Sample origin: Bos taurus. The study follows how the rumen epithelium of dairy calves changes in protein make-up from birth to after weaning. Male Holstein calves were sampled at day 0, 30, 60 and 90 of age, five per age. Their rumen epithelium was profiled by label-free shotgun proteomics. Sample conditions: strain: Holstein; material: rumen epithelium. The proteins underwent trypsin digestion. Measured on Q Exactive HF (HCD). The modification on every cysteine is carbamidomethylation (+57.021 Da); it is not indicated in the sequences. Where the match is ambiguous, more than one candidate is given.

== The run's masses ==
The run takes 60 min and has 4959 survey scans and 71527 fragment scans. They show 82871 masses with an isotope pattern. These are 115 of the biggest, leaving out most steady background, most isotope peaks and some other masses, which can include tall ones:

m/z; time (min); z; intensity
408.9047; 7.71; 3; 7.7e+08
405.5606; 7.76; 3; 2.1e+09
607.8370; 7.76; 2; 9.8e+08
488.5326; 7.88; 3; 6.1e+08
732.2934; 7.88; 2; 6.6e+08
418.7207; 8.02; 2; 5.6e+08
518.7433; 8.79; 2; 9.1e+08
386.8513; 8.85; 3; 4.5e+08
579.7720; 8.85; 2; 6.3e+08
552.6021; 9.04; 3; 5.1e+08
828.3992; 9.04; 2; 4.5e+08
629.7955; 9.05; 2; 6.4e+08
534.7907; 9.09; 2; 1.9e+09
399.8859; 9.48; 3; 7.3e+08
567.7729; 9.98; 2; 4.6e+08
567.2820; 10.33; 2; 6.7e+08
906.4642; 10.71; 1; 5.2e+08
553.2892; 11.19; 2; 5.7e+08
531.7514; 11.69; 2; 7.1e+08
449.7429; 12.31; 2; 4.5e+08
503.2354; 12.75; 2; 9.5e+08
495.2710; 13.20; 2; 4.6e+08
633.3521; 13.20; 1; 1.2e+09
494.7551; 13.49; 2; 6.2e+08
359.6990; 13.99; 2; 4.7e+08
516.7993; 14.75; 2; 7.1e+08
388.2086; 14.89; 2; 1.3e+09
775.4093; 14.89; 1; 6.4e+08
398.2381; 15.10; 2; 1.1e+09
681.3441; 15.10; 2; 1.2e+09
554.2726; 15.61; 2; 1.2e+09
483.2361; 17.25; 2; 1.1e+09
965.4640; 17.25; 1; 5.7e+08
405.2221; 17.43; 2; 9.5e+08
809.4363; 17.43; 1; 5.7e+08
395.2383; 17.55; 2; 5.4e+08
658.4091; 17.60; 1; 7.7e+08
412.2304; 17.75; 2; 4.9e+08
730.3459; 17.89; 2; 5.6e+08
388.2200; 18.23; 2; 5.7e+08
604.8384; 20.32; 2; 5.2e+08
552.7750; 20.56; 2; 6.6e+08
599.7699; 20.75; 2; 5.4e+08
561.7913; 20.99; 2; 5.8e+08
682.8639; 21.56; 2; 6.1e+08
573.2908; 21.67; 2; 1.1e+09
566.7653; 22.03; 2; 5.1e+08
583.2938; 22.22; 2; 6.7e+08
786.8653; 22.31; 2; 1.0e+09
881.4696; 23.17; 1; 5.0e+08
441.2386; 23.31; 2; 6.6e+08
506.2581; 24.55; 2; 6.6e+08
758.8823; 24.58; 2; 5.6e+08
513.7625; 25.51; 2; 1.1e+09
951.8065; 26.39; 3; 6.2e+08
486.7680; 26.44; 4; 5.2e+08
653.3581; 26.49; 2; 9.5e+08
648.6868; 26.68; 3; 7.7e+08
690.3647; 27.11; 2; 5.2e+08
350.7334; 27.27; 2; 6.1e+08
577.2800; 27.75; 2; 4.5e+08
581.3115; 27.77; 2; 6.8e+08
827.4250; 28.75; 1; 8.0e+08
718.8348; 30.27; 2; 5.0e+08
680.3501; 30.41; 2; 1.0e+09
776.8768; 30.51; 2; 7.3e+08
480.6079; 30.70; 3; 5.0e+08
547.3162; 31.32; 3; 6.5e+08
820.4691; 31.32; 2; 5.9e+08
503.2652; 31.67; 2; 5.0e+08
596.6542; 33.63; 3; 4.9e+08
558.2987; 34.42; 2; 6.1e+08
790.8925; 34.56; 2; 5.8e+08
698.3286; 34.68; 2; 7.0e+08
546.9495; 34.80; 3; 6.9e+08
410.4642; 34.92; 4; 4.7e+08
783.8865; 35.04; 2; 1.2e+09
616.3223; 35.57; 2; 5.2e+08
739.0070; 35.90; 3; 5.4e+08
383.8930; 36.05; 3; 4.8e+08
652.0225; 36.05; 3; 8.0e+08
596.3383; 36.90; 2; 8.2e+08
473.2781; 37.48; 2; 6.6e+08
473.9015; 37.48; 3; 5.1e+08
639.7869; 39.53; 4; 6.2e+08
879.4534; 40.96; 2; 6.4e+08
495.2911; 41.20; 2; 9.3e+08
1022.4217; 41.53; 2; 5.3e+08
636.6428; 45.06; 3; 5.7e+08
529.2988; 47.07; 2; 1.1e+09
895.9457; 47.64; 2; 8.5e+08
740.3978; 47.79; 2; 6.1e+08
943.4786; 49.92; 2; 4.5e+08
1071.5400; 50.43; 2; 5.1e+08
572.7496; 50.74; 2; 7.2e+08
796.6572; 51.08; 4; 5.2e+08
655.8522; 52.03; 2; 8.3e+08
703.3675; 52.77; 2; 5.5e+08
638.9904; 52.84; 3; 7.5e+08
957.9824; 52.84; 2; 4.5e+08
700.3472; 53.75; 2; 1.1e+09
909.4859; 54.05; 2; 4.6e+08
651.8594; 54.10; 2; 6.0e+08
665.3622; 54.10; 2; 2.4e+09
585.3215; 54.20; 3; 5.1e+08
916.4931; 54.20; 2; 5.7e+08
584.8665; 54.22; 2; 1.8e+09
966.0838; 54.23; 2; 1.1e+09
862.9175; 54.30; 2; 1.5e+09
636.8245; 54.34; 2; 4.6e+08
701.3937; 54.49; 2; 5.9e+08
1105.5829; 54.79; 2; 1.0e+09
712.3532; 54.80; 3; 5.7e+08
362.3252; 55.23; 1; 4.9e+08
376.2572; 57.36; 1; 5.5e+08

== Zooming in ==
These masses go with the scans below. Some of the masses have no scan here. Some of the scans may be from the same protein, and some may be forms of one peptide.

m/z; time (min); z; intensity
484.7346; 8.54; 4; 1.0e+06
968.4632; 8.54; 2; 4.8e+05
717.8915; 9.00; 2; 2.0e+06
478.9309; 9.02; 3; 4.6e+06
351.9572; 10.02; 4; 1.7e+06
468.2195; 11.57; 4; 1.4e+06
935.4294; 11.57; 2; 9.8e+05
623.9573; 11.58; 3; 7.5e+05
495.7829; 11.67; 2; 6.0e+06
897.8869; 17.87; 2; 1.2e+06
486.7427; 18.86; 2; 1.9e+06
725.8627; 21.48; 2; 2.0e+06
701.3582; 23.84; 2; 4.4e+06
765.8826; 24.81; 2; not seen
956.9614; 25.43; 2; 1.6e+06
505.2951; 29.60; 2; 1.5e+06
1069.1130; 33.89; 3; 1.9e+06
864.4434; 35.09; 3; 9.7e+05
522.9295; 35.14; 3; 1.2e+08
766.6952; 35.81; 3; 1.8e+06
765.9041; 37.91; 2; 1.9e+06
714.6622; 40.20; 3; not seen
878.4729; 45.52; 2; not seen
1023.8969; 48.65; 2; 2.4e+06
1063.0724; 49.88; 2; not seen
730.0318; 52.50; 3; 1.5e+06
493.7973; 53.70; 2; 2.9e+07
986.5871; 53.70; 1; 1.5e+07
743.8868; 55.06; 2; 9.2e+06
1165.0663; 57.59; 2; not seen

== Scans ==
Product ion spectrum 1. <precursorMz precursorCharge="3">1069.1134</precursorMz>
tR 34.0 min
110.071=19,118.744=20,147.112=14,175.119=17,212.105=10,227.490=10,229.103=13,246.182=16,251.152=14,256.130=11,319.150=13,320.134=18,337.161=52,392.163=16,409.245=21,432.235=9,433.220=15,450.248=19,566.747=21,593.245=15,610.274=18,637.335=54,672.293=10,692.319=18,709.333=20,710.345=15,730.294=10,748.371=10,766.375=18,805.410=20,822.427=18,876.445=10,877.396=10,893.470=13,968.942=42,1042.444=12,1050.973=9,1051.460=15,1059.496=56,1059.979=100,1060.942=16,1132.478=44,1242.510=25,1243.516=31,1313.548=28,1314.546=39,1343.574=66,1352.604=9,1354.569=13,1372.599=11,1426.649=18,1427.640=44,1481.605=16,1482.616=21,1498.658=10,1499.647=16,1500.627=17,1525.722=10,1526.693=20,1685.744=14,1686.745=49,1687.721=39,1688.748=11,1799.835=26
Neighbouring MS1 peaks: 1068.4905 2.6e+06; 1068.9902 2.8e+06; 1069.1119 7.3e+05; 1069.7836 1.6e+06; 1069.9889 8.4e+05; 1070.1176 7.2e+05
Fragment annotation:
  175.119 y1
  730.294 y5
  1132.478 y9
  566.747 y9++
  1343.574 y11
  672.293 y11++
  256.130 b3
  1372.599 b17
  710.345 b9-H2O
  1354.569 b17-H2O
  110.071 immonium H
Proposed sequence: TPGTAAASAGGTADDGACGCLPNPGTFEECHR
Match probability: 60%
Source protein: Mitochondrial import receptor subunit TOM40 homolog (TOMM40, Q1LZB5), if the peptide is right

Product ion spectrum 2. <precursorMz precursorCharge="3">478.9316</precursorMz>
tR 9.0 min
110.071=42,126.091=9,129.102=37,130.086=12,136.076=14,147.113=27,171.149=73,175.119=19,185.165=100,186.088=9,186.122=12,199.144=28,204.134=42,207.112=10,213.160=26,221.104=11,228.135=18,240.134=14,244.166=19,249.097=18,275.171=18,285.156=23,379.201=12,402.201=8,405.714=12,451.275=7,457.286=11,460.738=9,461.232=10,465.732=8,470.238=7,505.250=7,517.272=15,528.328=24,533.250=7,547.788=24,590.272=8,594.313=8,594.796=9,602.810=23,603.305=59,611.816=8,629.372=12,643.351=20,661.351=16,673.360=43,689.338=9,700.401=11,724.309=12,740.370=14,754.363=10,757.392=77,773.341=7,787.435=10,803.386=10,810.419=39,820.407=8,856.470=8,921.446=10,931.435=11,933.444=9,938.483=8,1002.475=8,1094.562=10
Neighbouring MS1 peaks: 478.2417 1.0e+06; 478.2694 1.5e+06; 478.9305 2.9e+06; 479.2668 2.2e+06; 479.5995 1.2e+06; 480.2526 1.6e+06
Fragment annotation:
  147.113 y1
  204.134 y2
  275.171 y3
  517.272 y5
  673.360 y7
  810.419 y8
  405.714 y8++
  938.483 y9
  1094.562 y11
  547.788 y11++
  611.816 y12++
  661.351 y13++
  213.160 b2
  129.102 y1-H2O
  130.086 y1-NH3
  186.122 y2-H2O
  921.446 y9-NH3
  461.232 y9-NH3++
  603.305 y12-NH3++
  185.165 a2
  186.088 internal QG
  228.135 internal VQ
  285.156 internal VQG
  110.071 immonium H
Proposed sequence: IVQGVQHGVNQAGK
Match probability: 99%
Source protein: Suprabasin (SBSN, A6QQF6)

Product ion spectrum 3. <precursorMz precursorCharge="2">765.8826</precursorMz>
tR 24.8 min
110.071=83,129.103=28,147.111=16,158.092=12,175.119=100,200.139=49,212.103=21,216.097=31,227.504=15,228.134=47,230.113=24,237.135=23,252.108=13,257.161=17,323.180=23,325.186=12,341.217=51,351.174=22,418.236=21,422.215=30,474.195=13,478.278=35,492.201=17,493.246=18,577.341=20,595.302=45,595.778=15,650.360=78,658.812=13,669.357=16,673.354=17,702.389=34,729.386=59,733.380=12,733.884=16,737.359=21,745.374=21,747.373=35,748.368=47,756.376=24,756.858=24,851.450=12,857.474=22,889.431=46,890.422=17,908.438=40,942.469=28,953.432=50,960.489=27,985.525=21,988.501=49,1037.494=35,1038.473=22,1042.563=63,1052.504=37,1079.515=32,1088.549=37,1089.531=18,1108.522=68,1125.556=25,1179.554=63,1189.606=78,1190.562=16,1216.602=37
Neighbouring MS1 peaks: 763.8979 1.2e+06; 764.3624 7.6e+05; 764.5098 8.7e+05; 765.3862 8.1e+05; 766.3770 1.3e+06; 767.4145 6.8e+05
Fragment annotation:
  175.119 y1
  960.489 y10
  1088.549 y12
  1216.602 y13
  216.097 b3
  158.092 y1-NH3
  257.161 y2-NH3
  942.469 y10-H2O
Proposed sequence: SGAVQGAGSFGPGSPVR
Match probability: 90%
Source protein: SLAIN motif-containing protein 2 (SLAIN2, Q3MHV6)
Looks chimeric with: VGGHAAEYGAEALER, charge 2, m/z 765.36; its peaks: b5 422.215, y9 1037.494, y10 1108.522, y11 1179.554

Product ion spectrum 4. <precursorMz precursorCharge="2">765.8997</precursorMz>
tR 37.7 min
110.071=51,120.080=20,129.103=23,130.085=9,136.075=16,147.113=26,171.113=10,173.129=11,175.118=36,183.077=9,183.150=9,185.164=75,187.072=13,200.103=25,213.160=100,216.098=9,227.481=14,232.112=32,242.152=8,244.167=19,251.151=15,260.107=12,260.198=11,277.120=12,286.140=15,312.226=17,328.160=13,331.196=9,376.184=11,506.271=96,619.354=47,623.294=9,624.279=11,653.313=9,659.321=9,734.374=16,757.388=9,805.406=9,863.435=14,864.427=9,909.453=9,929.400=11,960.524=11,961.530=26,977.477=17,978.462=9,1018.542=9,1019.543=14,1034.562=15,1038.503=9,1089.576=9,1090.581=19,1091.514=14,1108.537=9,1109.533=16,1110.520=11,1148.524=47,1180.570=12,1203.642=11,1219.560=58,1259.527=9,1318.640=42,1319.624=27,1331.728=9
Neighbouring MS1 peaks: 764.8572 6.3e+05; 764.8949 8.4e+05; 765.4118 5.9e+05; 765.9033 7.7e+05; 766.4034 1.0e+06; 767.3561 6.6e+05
Fragment annotation:
  175.118 y1
  506.271 y4
  619.354 y5
  734.374 y6
  863.435 y7
  977.477 y8
  1091.514 y9
  1148.524 y10
  1219.560 y11
  1318.640 y12
  213.160 b2
  312.226 b3
  185.164 a2
  757.388 precursor-NH3++
  171.113 internal VA
  120.080 immonium F
Proposed sequence: IVVAGNNEDIPFSR
Match probability: 99%
Source protein: Mitochondrial fission factor (C2H2orf33, A5PK60)

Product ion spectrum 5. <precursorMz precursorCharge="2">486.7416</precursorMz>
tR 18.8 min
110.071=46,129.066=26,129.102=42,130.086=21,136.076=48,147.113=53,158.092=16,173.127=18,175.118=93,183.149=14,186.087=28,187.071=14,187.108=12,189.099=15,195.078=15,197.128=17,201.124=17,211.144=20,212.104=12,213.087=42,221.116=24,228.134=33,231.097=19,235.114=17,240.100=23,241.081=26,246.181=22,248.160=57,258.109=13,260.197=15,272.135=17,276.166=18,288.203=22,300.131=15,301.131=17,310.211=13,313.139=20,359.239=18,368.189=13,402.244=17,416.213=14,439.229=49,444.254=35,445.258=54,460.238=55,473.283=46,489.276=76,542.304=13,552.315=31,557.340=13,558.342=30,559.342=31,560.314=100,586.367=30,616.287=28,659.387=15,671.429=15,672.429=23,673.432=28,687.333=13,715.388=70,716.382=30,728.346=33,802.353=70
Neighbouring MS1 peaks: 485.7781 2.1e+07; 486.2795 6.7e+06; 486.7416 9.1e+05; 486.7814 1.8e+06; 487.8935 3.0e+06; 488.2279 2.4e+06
Fragment annotation:
  175.118 y1
  276.166 y2
  439.229 y3
  552.315 y4
  715.388 y5
  258.109 b2
  158.092 y1-NH3
  240.100 b2-H2O
  241.081 b2-NH3
  136.076 immonium Y
Proposed sequence: EQYLYTR
Match probability: 85%
Source protein: Mitochondrial inner membrane m-AAA protease component AFG3L2 (AFG3L2, Q2KJI7)

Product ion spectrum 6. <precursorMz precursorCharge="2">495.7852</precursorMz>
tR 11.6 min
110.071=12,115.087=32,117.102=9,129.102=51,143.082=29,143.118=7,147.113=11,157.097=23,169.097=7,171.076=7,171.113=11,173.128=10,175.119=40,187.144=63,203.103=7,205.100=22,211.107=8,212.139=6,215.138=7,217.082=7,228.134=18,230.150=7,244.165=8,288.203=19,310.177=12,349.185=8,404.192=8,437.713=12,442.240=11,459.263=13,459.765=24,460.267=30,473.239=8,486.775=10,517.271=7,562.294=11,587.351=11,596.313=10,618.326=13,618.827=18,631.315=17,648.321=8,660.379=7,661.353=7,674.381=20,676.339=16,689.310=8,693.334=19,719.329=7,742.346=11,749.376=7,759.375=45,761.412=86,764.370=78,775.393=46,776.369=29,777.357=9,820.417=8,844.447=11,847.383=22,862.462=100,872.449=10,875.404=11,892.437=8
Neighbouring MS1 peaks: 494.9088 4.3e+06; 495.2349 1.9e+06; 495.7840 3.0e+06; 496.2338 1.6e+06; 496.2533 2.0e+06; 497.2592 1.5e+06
Fragment annotation:
  175.119 y1
  288.203 y2
  587.351 y5
  674.381 y6
  761.412 y7
  862.462 y8
  230.150 b2
  844.447 y8-H2O
  212.139 b2-H2O
  486.775 precursor-H2O++
Proposed sequence: KTSSGLELR
Match probability: 99%
Source protein: Glutathione reductase (GSR, E1BKZ1)
Looks chimeric with: VQAMNVSSR, charge 2, m/z 496.25; its peaks: b2 228.134, y3 349.185, y5 562.294, y6 693.334, y7 764.370

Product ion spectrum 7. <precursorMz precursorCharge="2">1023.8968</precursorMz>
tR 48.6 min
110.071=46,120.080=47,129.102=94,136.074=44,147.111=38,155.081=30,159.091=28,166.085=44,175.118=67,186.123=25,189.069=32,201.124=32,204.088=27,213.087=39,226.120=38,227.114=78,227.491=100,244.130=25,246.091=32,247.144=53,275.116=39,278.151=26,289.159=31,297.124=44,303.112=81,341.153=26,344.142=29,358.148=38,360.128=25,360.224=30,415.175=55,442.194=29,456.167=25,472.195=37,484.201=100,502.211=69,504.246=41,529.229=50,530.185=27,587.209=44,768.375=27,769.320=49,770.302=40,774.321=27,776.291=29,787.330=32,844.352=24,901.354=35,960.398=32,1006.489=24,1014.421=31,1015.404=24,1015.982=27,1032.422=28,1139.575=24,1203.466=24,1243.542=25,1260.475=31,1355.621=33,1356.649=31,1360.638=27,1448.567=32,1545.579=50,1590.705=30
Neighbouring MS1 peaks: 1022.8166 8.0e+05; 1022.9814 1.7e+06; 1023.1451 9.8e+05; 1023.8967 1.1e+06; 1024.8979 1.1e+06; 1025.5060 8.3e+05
Fragment annotation:
  166.085 y1
  297.124 y2
  770.302 y9
  1260.475 y15
  1545.579 y18
  502.211 b4
  787.330 b7
  844.352 b8
  901.354 b9
  1032.422 b10
  1448.567 b16
  484.201 b4-H2O
  769.320 b7-H2O
  1014.421 b10-H2O
  1015.404 b10-NH3
  246.091 internal GMG
  303.112 internal GMGG
  120.080 immonium F
Proposed sequence: EEKDPGMGGMGGMGGGMGGGMF
Match probability: 90%
Source protein: 60 kDa heat shock protein, mitochondrial (HSPD1, P31081)

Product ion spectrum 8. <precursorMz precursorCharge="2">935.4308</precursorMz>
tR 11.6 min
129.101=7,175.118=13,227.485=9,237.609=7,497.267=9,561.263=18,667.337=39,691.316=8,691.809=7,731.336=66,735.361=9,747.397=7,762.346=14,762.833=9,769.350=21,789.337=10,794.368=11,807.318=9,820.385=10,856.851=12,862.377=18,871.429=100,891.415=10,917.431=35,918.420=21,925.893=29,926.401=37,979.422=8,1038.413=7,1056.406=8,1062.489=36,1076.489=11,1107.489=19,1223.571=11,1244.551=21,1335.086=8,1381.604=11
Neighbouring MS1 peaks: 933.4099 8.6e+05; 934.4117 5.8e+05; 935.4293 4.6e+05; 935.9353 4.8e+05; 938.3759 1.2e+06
Fragment annotation:
  794.368 y7
  979.422 y9
  1107.489 y11
  1244.551 y12
  1381.604 y13
  691.316 y13++
  769.350 y15++
  820.385 b8
  891.415 b9
  1076.489 b11
  1223.571 b12
  762.346 b15++
  862.377 b17++
  129.101 y1-H2O
  789.337 b16-NH3++
Proposed sequence: FGQGVHHGAGQFGNEAEK
Match probability: 99%
Source protein: Suprabasin (SBSN, A6QQF6)

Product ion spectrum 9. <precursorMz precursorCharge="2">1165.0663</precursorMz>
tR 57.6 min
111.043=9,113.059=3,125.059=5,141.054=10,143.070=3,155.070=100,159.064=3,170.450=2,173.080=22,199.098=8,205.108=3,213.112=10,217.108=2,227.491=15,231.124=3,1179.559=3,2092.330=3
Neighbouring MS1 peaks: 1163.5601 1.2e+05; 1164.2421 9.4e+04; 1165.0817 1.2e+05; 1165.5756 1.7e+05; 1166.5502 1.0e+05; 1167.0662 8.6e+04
Fragment annotation: no assignments
Proposed sequence: no confident match

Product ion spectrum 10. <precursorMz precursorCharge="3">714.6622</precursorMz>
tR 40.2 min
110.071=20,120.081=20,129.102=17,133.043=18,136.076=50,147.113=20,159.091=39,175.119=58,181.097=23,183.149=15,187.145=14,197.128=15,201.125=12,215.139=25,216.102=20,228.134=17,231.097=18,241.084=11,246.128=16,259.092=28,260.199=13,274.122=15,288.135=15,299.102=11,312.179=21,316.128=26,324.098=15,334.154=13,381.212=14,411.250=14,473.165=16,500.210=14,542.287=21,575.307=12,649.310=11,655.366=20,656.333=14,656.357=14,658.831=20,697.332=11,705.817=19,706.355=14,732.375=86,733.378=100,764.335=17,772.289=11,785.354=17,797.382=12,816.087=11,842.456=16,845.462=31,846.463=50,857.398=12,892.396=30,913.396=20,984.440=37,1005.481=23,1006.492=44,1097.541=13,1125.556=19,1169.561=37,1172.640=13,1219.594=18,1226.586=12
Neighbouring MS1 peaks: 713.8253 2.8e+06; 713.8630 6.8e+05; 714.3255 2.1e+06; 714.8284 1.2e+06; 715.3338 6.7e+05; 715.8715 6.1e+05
Fragment annotation:
  175.119 y1
  785.354 y7
  913.396 y8
  984.440 y9
  1097.541 y10
  1226.586 y11
  857.398 y16++
  316.128 b2
  288.135 a2
  110.071 immonium H
  159.091 immonium W
Proposed sequence: WELTAEGEEIAQEGSHEAR
Match probability: 90%
Source protein: Phenylalanine--tRNA ligase alpha subunit (FARSA, A7MBD4)

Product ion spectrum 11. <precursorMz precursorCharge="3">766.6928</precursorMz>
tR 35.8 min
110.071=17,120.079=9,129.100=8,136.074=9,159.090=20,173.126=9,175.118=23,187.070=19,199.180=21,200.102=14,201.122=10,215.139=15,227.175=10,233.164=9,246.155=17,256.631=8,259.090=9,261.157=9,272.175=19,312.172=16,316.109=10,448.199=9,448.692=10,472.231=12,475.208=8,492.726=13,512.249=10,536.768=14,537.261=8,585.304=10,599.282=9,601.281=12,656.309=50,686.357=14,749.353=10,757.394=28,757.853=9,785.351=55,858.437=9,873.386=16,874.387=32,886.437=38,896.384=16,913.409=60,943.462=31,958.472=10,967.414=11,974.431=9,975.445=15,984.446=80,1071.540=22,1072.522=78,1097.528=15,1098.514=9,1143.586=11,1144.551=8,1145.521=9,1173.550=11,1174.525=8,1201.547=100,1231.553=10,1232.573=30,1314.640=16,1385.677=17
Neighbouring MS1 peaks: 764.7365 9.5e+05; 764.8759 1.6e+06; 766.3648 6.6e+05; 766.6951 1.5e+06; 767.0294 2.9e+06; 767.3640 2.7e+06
Against scan 10, the neutral mass is about 156.09 Da heavier. Recurring here: scan 10's y1, y7, y8, y9 and y10. Moved by the same mass: that scan's b2 to 472.231 (b3 here).
Fragment annotation:
  175.118 y1
  246.155 y2
  512.249 y4
  256.631 y4++
  599.282 y5
  656.309 y6
  785.351 y7
  913.409 y8
  984.446 y9
  492.726 y9++
  1097.528 y10
  472.231 b3
  585.304 b4
  686.357 b5
  757.394 b6
  886.437 b7
  943.462 b8
  1201.547 b10
  601.281 b10++
  1314.640 b11
  1385.677 b12
  896.384 y8-NH3
  448.199 y8-H2O++
  448.692 y8-NH3++
  967.414 y9-NH3
  1173.550 a10
  187.070 internal EG
  200.102 internal AQ
  215.139 internal LT
  259.090 internal EE
  110.071 immonium H
  159.090 immonium W
Proposed sequence: RWELTAEGEEIAQEGSHEAR
Match probability: 99%
Source protein: Phenylalanine--tRNA ligase alpha subunit (FARSA, A7MBD4)

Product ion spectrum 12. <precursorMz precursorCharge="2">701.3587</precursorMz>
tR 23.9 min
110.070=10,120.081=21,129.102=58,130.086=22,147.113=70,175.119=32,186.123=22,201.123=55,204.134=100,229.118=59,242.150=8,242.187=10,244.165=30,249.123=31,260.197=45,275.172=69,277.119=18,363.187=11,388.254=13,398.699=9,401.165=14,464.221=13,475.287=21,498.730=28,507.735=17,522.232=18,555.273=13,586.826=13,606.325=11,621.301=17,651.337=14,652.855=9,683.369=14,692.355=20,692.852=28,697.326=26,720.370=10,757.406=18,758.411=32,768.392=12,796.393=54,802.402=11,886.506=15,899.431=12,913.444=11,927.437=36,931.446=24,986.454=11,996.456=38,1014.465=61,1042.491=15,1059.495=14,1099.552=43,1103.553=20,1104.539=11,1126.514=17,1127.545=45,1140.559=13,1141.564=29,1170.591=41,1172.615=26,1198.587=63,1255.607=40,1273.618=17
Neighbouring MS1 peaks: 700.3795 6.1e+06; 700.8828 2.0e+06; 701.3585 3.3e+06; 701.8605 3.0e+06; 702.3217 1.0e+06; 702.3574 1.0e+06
Fragment annotation:
  147.113 y1
  204.134 y2
  275.172 y3
  388.254 y4
  475.287 y5
  606.325 y6
  697.326 b7
  796.393 b8
  398.699 b8++
  927.437 b9
  464.221 b9++
  1014.465 b10
  507.735 b10++
  1127.545 b11
  1198.587 b12
  1255.607 b13
  129.102 y1-H2O
  130.086 y1-NH3
  186.123 y2-H2O
  996.456 b10-H2O
  498.730 b10-H2O++
  555.273 b11-H2O++
  1099.552 a11
  1170.591 a12
  692.355 precursor-H2O++
  692.852 precursor-NH3++
  201.123 internal SL
  242.150 internal LAG
Proposed sequence: RPGEEGAVMSLAGK
Match probability: 99%
Source protein: Mitochondrial import receptor subunit TOM40 homolog (TOMM40, Q1LZB5)
Looks chimeric with: FEEGGYVVCNTK, charge 2, m/z 701.82; its peaks: b2 277.119, y4 522.232, y5 621.301, y6 720.370, y10 1126.514

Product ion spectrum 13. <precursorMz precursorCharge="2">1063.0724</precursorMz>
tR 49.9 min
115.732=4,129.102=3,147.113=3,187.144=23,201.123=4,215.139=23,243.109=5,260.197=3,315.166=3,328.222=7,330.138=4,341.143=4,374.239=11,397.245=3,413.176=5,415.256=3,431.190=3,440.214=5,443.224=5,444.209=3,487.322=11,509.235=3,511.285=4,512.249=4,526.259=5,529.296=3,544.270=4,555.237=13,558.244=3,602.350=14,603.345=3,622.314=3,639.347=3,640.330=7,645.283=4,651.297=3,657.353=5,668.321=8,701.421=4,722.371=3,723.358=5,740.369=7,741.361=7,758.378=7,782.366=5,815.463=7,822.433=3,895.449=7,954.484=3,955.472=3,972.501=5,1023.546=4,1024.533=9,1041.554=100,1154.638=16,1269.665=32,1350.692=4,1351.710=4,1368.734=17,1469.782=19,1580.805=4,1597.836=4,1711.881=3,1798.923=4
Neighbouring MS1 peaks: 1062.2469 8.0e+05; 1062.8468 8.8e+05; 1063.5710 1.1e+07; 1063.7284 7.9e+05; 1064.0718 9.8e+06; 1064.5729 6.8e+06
Fragment annotation:
  147.113 y1
  260.197 y2
  374.239 y3
  487.322 y4
  602.350 y5
  701.421 y6
  815.463 y7
  1041.554 y9
  1154.638 y10
  215.139 b2
  328.222 b3
  415.256 b4
  529.296 b5
  657.353 b6
  129.102 y1-H2O
  1023.546 y9-H2O
  1024.533 y9-NH3
  397.245 b4-H2O
  511.285 b5-H2O
  639.347 b6-H2O
  640.330 b6-NH3
  954.484 b9-NH3
  187.144 a2
  201.123 internal LS
  243.109 internal NQ
  315.166 internal LSN
  330.138 internal SNQ
  341.143 internal PEN
  431.190 internal SNQT
  440.214 internal PENV
  443.224 internal LSNQ
  555.237 internal PENVD
  668.321 internal PENVDI
Proposed sequence: TILSNQTVNIPENVDINLK
Match probability: 99%
Source protein: a variant or close relative of Large ribosomal subunit protein uL6 (RPL9, Q3SYR7)

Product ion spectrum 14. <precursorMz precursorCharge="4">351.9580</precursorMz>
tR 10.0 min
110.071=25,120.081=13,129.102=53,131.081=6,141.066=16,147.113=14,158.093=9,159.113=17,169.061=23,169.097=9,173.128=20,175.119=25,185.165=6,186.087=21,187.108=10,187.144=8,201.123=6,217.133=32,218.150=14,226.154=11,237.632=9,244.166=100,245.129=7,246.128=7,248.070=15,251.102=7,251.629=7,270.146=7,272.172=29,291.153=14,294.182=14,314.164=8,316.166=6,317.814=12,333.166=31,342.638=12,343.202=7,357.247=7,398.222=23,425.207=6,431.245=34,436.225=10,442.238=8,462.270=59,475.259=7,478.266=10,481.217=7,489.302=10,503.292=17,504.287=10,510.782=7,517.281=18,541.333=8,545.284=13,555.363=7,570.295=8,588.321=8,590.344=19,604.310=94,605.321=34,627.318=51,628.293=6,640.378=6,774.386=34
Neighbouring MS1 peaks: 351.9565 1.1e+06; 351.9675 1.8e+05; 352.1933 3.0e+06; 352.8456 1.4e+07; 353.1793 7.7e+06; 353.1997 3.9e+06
Fragment annotation:
  175.119 y1
  186.087 b3
  475.259 b11++
  510.782 b12++
  158.093 a3
Proposed sequence: AGGAPAASLPRAPLR
Match probability: 45%
Source protein: Family with sequence similarity 43 member B (FAM43B, G3MXB0), if the peptide is right

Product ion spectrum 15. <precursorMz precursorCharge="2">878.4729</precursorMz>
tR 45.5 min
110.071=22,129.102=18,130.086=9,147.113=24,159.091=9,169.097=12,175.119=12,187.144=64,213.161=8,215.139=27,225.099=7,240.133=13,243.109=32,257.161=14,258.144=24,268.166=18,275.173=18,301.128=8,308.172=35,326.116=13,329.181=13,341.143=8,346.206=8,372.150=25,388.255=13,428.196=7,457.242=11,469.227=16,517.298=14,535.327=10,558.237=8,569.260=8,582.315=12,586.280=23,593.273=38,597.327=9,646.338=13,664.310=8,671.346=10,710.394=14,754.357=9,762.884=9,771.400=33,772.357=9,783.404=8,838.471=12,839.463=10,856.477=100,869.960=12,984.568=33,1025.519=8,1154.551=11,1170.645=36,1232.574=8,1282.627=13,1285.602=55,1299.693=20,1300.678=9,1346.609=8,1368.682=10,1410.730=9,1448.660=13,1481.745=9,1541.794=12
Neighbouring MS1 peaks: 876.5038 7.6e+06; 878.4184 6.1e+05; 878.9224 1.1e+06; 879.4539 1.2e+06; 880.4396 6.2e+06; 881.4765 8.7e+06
Fragment annotation:
  147.113 y1
  388.255 y3
  1170.645 y10
  1299.693 y11
  329.181 b3
  457.242 b4
  586.280 b5
  772.357 b7
  1368.682 b12
  129.102 y1-H2O
  130.086 y1-NH3
  1410.730 y12-NH3
  569.260 b5-NH3
  869.960 precursor-NH3++
Proposed sequence: QVTQEEGQQLARQLK
Match probability: 55%
Also possible: QVTQEEGQQLARLQK [30%]
The order of two neighbouring residues is in doubt.
Source protein: RAS related 2 (RRAS2, A5PKL2), if the peptide is right

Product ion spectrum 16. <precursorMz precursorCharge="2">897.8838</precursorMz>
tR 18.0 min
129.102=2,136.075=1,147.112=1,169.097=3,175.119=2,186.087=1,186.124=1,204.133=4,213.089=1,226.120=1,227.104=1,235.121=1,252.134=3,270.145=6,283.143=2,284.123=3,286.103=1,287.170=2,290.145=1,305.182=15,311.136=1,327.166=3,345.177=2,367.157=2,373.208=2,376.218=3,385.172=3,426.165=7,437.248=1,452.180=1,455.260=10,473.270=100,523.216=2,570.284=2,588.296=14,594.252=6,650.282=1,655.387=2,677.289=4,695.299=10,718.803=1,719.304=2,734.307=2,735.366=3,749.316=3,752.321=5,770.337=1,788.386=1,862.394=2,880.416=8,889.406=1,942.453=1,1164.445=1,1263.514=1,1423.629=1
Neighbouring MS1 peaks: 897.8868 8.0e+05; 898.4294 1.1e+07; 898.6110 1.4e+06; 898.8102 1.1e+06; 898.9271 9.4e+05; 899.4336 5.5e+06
Fragment annotation:
  147.112 y1
  204.133 y2
  1164.445 y10
  1263.514 y11
  749.316 y13++
  169.097 b2
  889.406 b8
  129.102 y1-H2O
  186.124 y2-H2O
  270.145 a3
Proposed sequence: APEPHVEEDDDELDGK
Match probability: 90%
Source protein: Rho GDP-dissociation inhibitor 2 (ARHGDIB, Q9TU03)

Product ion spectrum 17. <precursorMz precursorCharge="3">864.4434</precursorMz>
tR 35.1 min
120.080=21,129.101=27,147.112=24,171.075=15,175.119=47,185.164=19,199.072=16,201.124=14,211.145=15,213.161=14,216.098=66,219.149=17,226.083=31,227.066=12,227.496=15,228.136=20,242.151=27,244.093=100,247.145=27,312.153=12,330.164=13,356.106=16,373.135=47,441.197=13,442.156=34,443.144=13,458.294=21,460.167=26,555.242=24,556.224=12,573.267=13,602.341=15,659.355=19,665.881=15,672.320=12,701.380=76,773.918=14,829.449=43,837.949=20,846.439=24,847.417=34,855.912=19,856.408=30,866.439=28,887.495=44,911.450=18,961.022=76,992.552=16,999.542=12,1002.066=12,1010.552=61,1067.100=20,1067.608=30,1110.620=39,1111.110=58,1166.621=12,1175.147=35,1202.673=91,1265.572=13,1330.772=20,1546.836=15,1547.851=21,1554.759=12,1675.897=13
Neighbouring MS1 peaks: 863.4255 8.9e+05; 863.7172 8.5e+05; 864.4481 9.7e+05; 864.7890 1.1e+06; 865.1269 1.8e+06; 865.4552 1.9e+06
Fragment annotation: no assignments
Proposed sequence: none found

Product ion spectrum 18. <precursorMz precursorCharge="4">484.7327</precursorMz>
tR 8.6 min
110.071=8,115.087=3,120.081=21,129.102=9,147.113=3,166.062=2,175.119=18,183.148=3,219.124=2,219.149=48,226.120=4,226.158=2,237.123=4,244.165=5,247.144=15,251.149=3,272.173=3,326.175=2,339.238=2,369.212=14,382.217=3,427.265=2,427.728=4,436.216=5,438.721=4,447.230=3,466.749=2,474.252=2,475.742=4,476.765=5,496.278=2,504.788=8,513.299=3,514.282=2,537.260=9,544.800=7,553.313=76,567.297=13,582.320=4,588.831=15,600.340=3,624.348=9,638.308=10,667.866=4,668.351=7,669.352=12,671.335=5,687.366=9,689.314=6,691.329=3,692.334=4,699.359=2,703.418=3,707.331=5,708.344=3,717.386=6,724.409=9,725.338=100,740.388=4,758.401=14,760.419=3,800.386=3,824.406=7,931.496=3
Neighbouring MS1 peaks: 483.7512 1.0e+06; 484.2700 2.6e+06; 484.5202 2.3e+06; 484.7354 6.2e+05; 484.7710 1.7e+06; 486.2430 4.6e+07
Fragment annotation:
  175.119 y1
  567.297 y5
  668.351 y6
  447.230 y8++
  475.742 y9++
  427.265 b4
  671.335 b6
  800.386 b7
  436.216 b8++
  438.721 y8-NH3++
  725.338 b14-NH3++
  110.071 immonium H
Proposed sequence: KVQAEDEADGPQTPHASR
Match probability: 99%
Source protein: CAP-Gly domain containing linker protein 1 (CLIP1, A0A3Q1MMB2)
Looks chimeric with: KPLSSSSAAPQRPITTHR, charge 4, m/z 484.27; its peaks: b3 339.238, b5 513.299, b7 687.366, y6 724.409, b8 758.401

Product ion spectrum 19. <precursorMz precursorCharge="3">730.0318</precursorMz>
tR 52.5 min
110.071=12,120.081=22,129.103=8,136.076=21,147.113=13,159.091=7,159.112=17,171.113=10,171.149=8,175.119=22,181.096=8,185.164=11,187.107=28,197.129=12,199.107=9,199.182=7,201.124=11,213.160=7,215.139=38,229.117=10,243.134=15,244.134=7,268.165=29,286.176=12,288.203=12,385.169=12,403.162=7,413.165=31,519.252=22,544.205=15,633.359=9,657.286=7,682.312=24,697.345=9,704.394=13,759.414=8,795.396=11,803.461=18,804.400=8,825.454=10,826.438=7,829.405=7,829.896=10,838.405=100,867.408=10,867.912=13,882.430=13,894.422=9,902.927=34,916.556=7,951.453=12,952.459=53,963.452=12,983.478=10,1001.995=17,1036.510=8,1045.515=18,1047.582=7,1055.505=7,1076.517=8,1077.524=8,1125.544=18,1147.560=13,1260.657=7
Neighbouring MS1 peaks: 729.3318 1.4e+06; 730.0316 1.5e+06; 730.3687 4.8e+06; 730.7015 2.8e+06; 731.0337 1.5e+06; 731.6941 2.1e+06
Fragment annotation:
  147.113 y1
  197.129 y3++
  825.454 y7
  1055.505 y9
  867.408 y16++
  243.134 b2
  129.103 y1-H2O
  519.252 y9-H2O++
  829.896 y15-H2O++
  215.139 a2
  120.081 immonium F
  136.076 immonium Y
  867.912 y16++ M+1
Proposed sequence: EILVGDVGQTVDDPYATFVK plus a sodium ion in place of a proton (+21.982 Da), site not determined
Match probability: 40%
Source protein: Cofilin-1 (CFL1, Q5E9F7), if the peptide is right

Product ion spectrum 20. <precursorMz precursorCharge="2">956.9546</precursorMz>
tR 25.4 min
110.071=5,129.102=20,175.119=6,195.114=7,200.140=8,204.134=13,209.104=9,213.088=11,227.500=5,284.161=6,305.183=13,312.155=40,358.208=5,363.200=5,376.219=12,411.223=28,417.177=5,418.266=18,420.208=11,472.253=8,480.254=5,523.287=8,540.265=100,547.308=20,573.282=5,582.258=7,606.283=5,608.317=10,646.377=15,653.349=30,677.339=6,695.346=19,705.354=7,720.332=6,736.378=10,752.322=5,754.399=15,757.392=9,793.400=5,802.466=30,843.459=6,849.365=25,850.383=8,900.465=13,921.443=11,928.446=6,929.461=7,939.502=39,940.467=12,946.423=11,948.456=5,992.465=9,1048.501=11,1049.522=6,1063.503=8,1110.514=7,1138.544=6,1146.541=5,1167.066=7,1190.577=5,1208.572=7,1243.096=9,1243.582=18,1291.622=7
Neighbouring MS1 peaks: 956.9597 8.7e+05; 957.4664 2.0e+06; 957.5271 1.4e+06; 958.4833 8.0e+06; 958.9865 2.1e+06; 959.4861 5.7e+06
Fragment annotation:
  204.134 y2
  420.208 y4
  705.354 y6
  1190.577 y11
  129.102 y1-H2O
  312.155 b3-H2O
  110.071 immonium H
Proposed sequence: DTIQHQQ[+0.9840]GEAVWVSEGK
Match probability: 45%
Also possible: DTIQ[+0.9840]HQQGEAVWVSEGK [5%]; DTIQHQ[+0.9840]QGEAVWVSEGK [5%]
Positional isomers that this scan does not fully resolve.
Source protein: Tight junction protein 2 (TJP2, A0A3Q1NJS7), if the peptide is right

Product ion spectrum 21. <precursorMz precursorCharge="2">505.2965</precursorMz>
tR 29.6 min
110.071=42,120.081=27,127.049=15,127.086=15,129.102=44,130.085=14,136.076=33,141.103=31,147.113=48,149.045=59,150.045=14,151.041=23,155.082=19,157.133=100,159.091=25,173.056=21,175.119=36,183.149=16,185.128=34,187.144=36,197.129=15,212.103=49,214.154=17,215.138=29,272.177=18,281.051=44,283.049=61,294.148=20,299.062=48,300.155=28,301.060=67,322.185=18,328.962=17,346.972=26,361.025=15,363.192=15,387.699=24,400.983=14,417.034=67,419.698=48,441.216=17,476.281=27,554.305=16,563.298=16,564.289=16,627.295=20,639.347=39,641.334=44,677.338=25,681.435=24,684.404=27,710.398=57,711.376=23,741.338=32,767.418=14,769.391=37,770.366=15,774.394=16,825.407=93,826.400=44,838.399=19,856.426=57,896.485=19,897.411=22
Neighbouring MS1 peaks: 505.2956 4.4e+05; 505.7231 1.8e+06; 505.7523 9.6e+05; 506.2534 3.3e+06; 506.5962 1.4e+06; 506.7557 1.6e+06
Fragment annotation: no assignments
Proposed sequence: no peptide assigned

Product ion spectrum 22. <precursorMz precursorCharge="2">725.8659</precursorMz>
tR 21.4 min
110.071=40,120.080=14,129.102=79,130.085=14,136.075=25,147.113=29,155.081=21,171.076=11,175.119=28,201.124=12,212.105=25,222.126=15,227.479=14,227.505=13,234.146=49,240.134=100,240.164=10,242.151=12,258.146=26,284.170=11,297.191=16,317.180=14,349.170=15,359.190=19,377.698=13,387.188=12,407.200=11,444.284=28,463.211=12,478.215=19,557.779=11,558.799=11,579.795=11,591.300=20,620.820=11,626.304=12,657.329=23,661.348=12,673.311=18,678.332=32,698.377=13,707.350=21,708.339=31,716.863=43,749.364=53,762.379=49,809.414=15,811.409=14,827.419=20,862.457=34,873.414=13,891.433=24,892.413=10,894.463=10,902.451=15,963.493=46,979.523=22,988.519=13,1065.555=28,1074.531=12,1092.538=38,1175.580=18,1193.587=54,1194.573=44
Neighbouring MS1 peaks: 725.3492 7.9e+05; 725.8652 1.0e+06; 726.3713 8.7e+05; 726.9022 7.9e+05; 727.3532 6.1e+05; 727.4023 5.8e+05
Fragment annotation:
  147.113 y1
  234.146 y2
  349.170 y3
  478.215 y4
  591.300 y5
  678.332 y6
  749.364 y7
  862.457 y8
  963.493 y9
  1092.538 y10
  1193.587 y11
  661.348 y12++
  258.146 b2
  359.190 b3
  129.102 y1-H2O
  130.085 y1-NH3
  1074.531 y10-H2O
  1175.580 y11-H2O
  240.134 b2-H2O
  716.863 precursor-H2O++
  201.124 internal SL
Proposed sequence: EKTETLASLEDSK
Match probability: 99%
Source protein: CAP-Gly domain containing linker protein 1 (CLIP1, A0A3Q1MMB2)

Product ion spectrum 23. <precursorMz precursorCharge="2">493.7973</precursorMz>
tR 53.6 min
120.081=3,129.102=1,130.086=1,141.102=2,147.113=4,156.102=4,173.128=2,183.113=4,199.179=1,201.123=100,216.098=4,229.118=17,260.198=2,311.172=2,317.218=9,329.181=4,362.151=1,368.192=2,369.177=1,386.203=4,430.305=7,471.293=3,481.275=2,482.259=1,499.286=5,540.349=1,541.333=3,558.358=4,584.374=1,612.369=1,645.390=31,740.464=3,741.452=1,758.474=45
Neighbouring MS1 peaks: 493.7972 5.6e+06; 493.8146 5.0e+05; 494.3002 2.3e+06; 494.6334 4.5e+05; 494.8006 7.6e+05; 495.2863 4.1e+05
Fragment annotation:
  147.113 y1
  260.198 y2
  317.218 y3
  430.305 y4
  558.358 y5
  645.390 y6
  758.474 y7
  229.118 b2
  129.102 y1-H2O
  130.086 y1-NH3
  541.333 y5-NH3
  740.464 y7-H2O
  741.452 y7-NH3
  201.123 a2
  216.098 internal SQ
  311.172 internal LSQ-H2O
  329.181 internal LSQ
  386.203 internal SQLG
Proposed sequence: DILSQLGIK
Match probability: 99%
Source protein: Endopin 2B (Q5J801)

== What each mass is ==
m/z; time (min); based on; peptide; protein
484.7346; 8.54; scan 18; KVQAEDEADGPQTPHASR; CLIP1
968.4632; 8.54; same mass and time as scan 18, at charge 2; KVQAEDEADGPQTPHASR; CLIP1
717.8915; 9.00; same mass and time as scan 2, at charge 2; IVQGVQHGVNQAGK; SBSN
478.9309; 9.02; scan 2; IVQGVQHGVNQAGK; SBSN
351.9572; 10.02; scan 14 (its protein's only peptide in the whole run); AGGAPAASLPRAPLR (only a guess); FAM43B, if the peptide is right (rests on one peptide)
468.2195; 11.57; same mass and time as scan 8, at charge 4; FGQGVHHGAGQFGNEAEK; SBSN
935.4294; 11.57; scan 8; FGQGVHHGAGQFGNEAEK; SBSN
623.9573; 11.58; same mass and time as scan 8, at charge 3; FGQGVHHGAGQFGNEAEK; SBSN
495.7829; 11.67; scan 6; KTSSGLELR; GSR
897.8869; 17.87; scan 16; APEPHVEEDDDELDGK; ARHGDIB
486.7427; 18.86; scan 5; EQYLYTR; AFG3L2
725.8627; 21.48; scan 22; EKTETLASLEDSK; CLIP1
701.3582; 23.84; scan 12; RPGEEGAVMSLAGK; TOMM40
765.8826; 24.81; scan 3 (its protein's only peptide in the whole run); SGAVQGAGSFGPGSPVR; SLAIN2 (rests on one peptide)
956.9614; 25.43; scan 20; DTIQHQQ[+0.9840]GEAVWVSEGK (only a guess); TJP2, if the peptide is right
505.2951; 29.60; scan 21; not assigned; -
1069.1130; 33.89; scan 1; TPGTAAASAGGTADDGACGCLPNPGTFEECHR (uncertain); TOMM40, if the peptide is right
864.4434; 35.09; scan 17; not assigned; -
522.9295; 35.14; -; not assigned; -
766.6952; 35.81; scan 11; RWELTAEGEEIAQEGSHEAR; FARSA
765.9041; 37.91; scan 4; IVVAGNNEDIPFSR; C2H2orf33
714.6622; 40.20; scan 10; WELTAEGEEIAQEGSHEAR; FARSA
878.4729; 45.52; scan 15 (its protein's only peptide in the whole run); QVTQEEGQQLARQLK (uncertain); RRAS2, if the peptide is right (rests on one peptide)
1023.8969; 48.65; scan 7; EEKDPGMGGMGGMGGGMGGGMF; HSPD1
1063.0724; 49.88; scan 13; TILSNQTVNIPENVDINLK; a variant or close relative of RPL9
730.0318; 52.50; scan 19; EILVGDVGQTVDDPYATFVK + a sodium ion in place of a proton (+21.982 Da) (site open) (only a guess); CFL1, if the peptide is right
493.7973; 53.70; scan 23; DILSQLGIK; Endopin 2B (Q5J801)
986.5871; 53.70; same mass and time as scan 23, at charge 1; DILSQLGIK; Endopin 2B (Q5J801)
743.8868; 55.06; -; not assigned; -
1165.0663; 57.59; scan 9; not assigned; -

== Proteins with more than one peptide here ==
- Scans 2 and 8: 2 peptides of Suprabasin (SBSN, A6QQF6). These scans cover residues 241-254 and 259-276 of its 557 residues.
- Scans 10 and 11: 2 peptides of Phenylalanine--tRNA ligase alpha subunit (FARSA, A7MBD4). These scans cover residues 60-79 of its 508 residues.
- Scans 18 and 22: 2 peptides of CAP-Gly domain containing linker protein 1 (CLIP1, A0A3Q1MMB2). These scans cover residues 127-144 and 1846-1858 of its 2215 residues.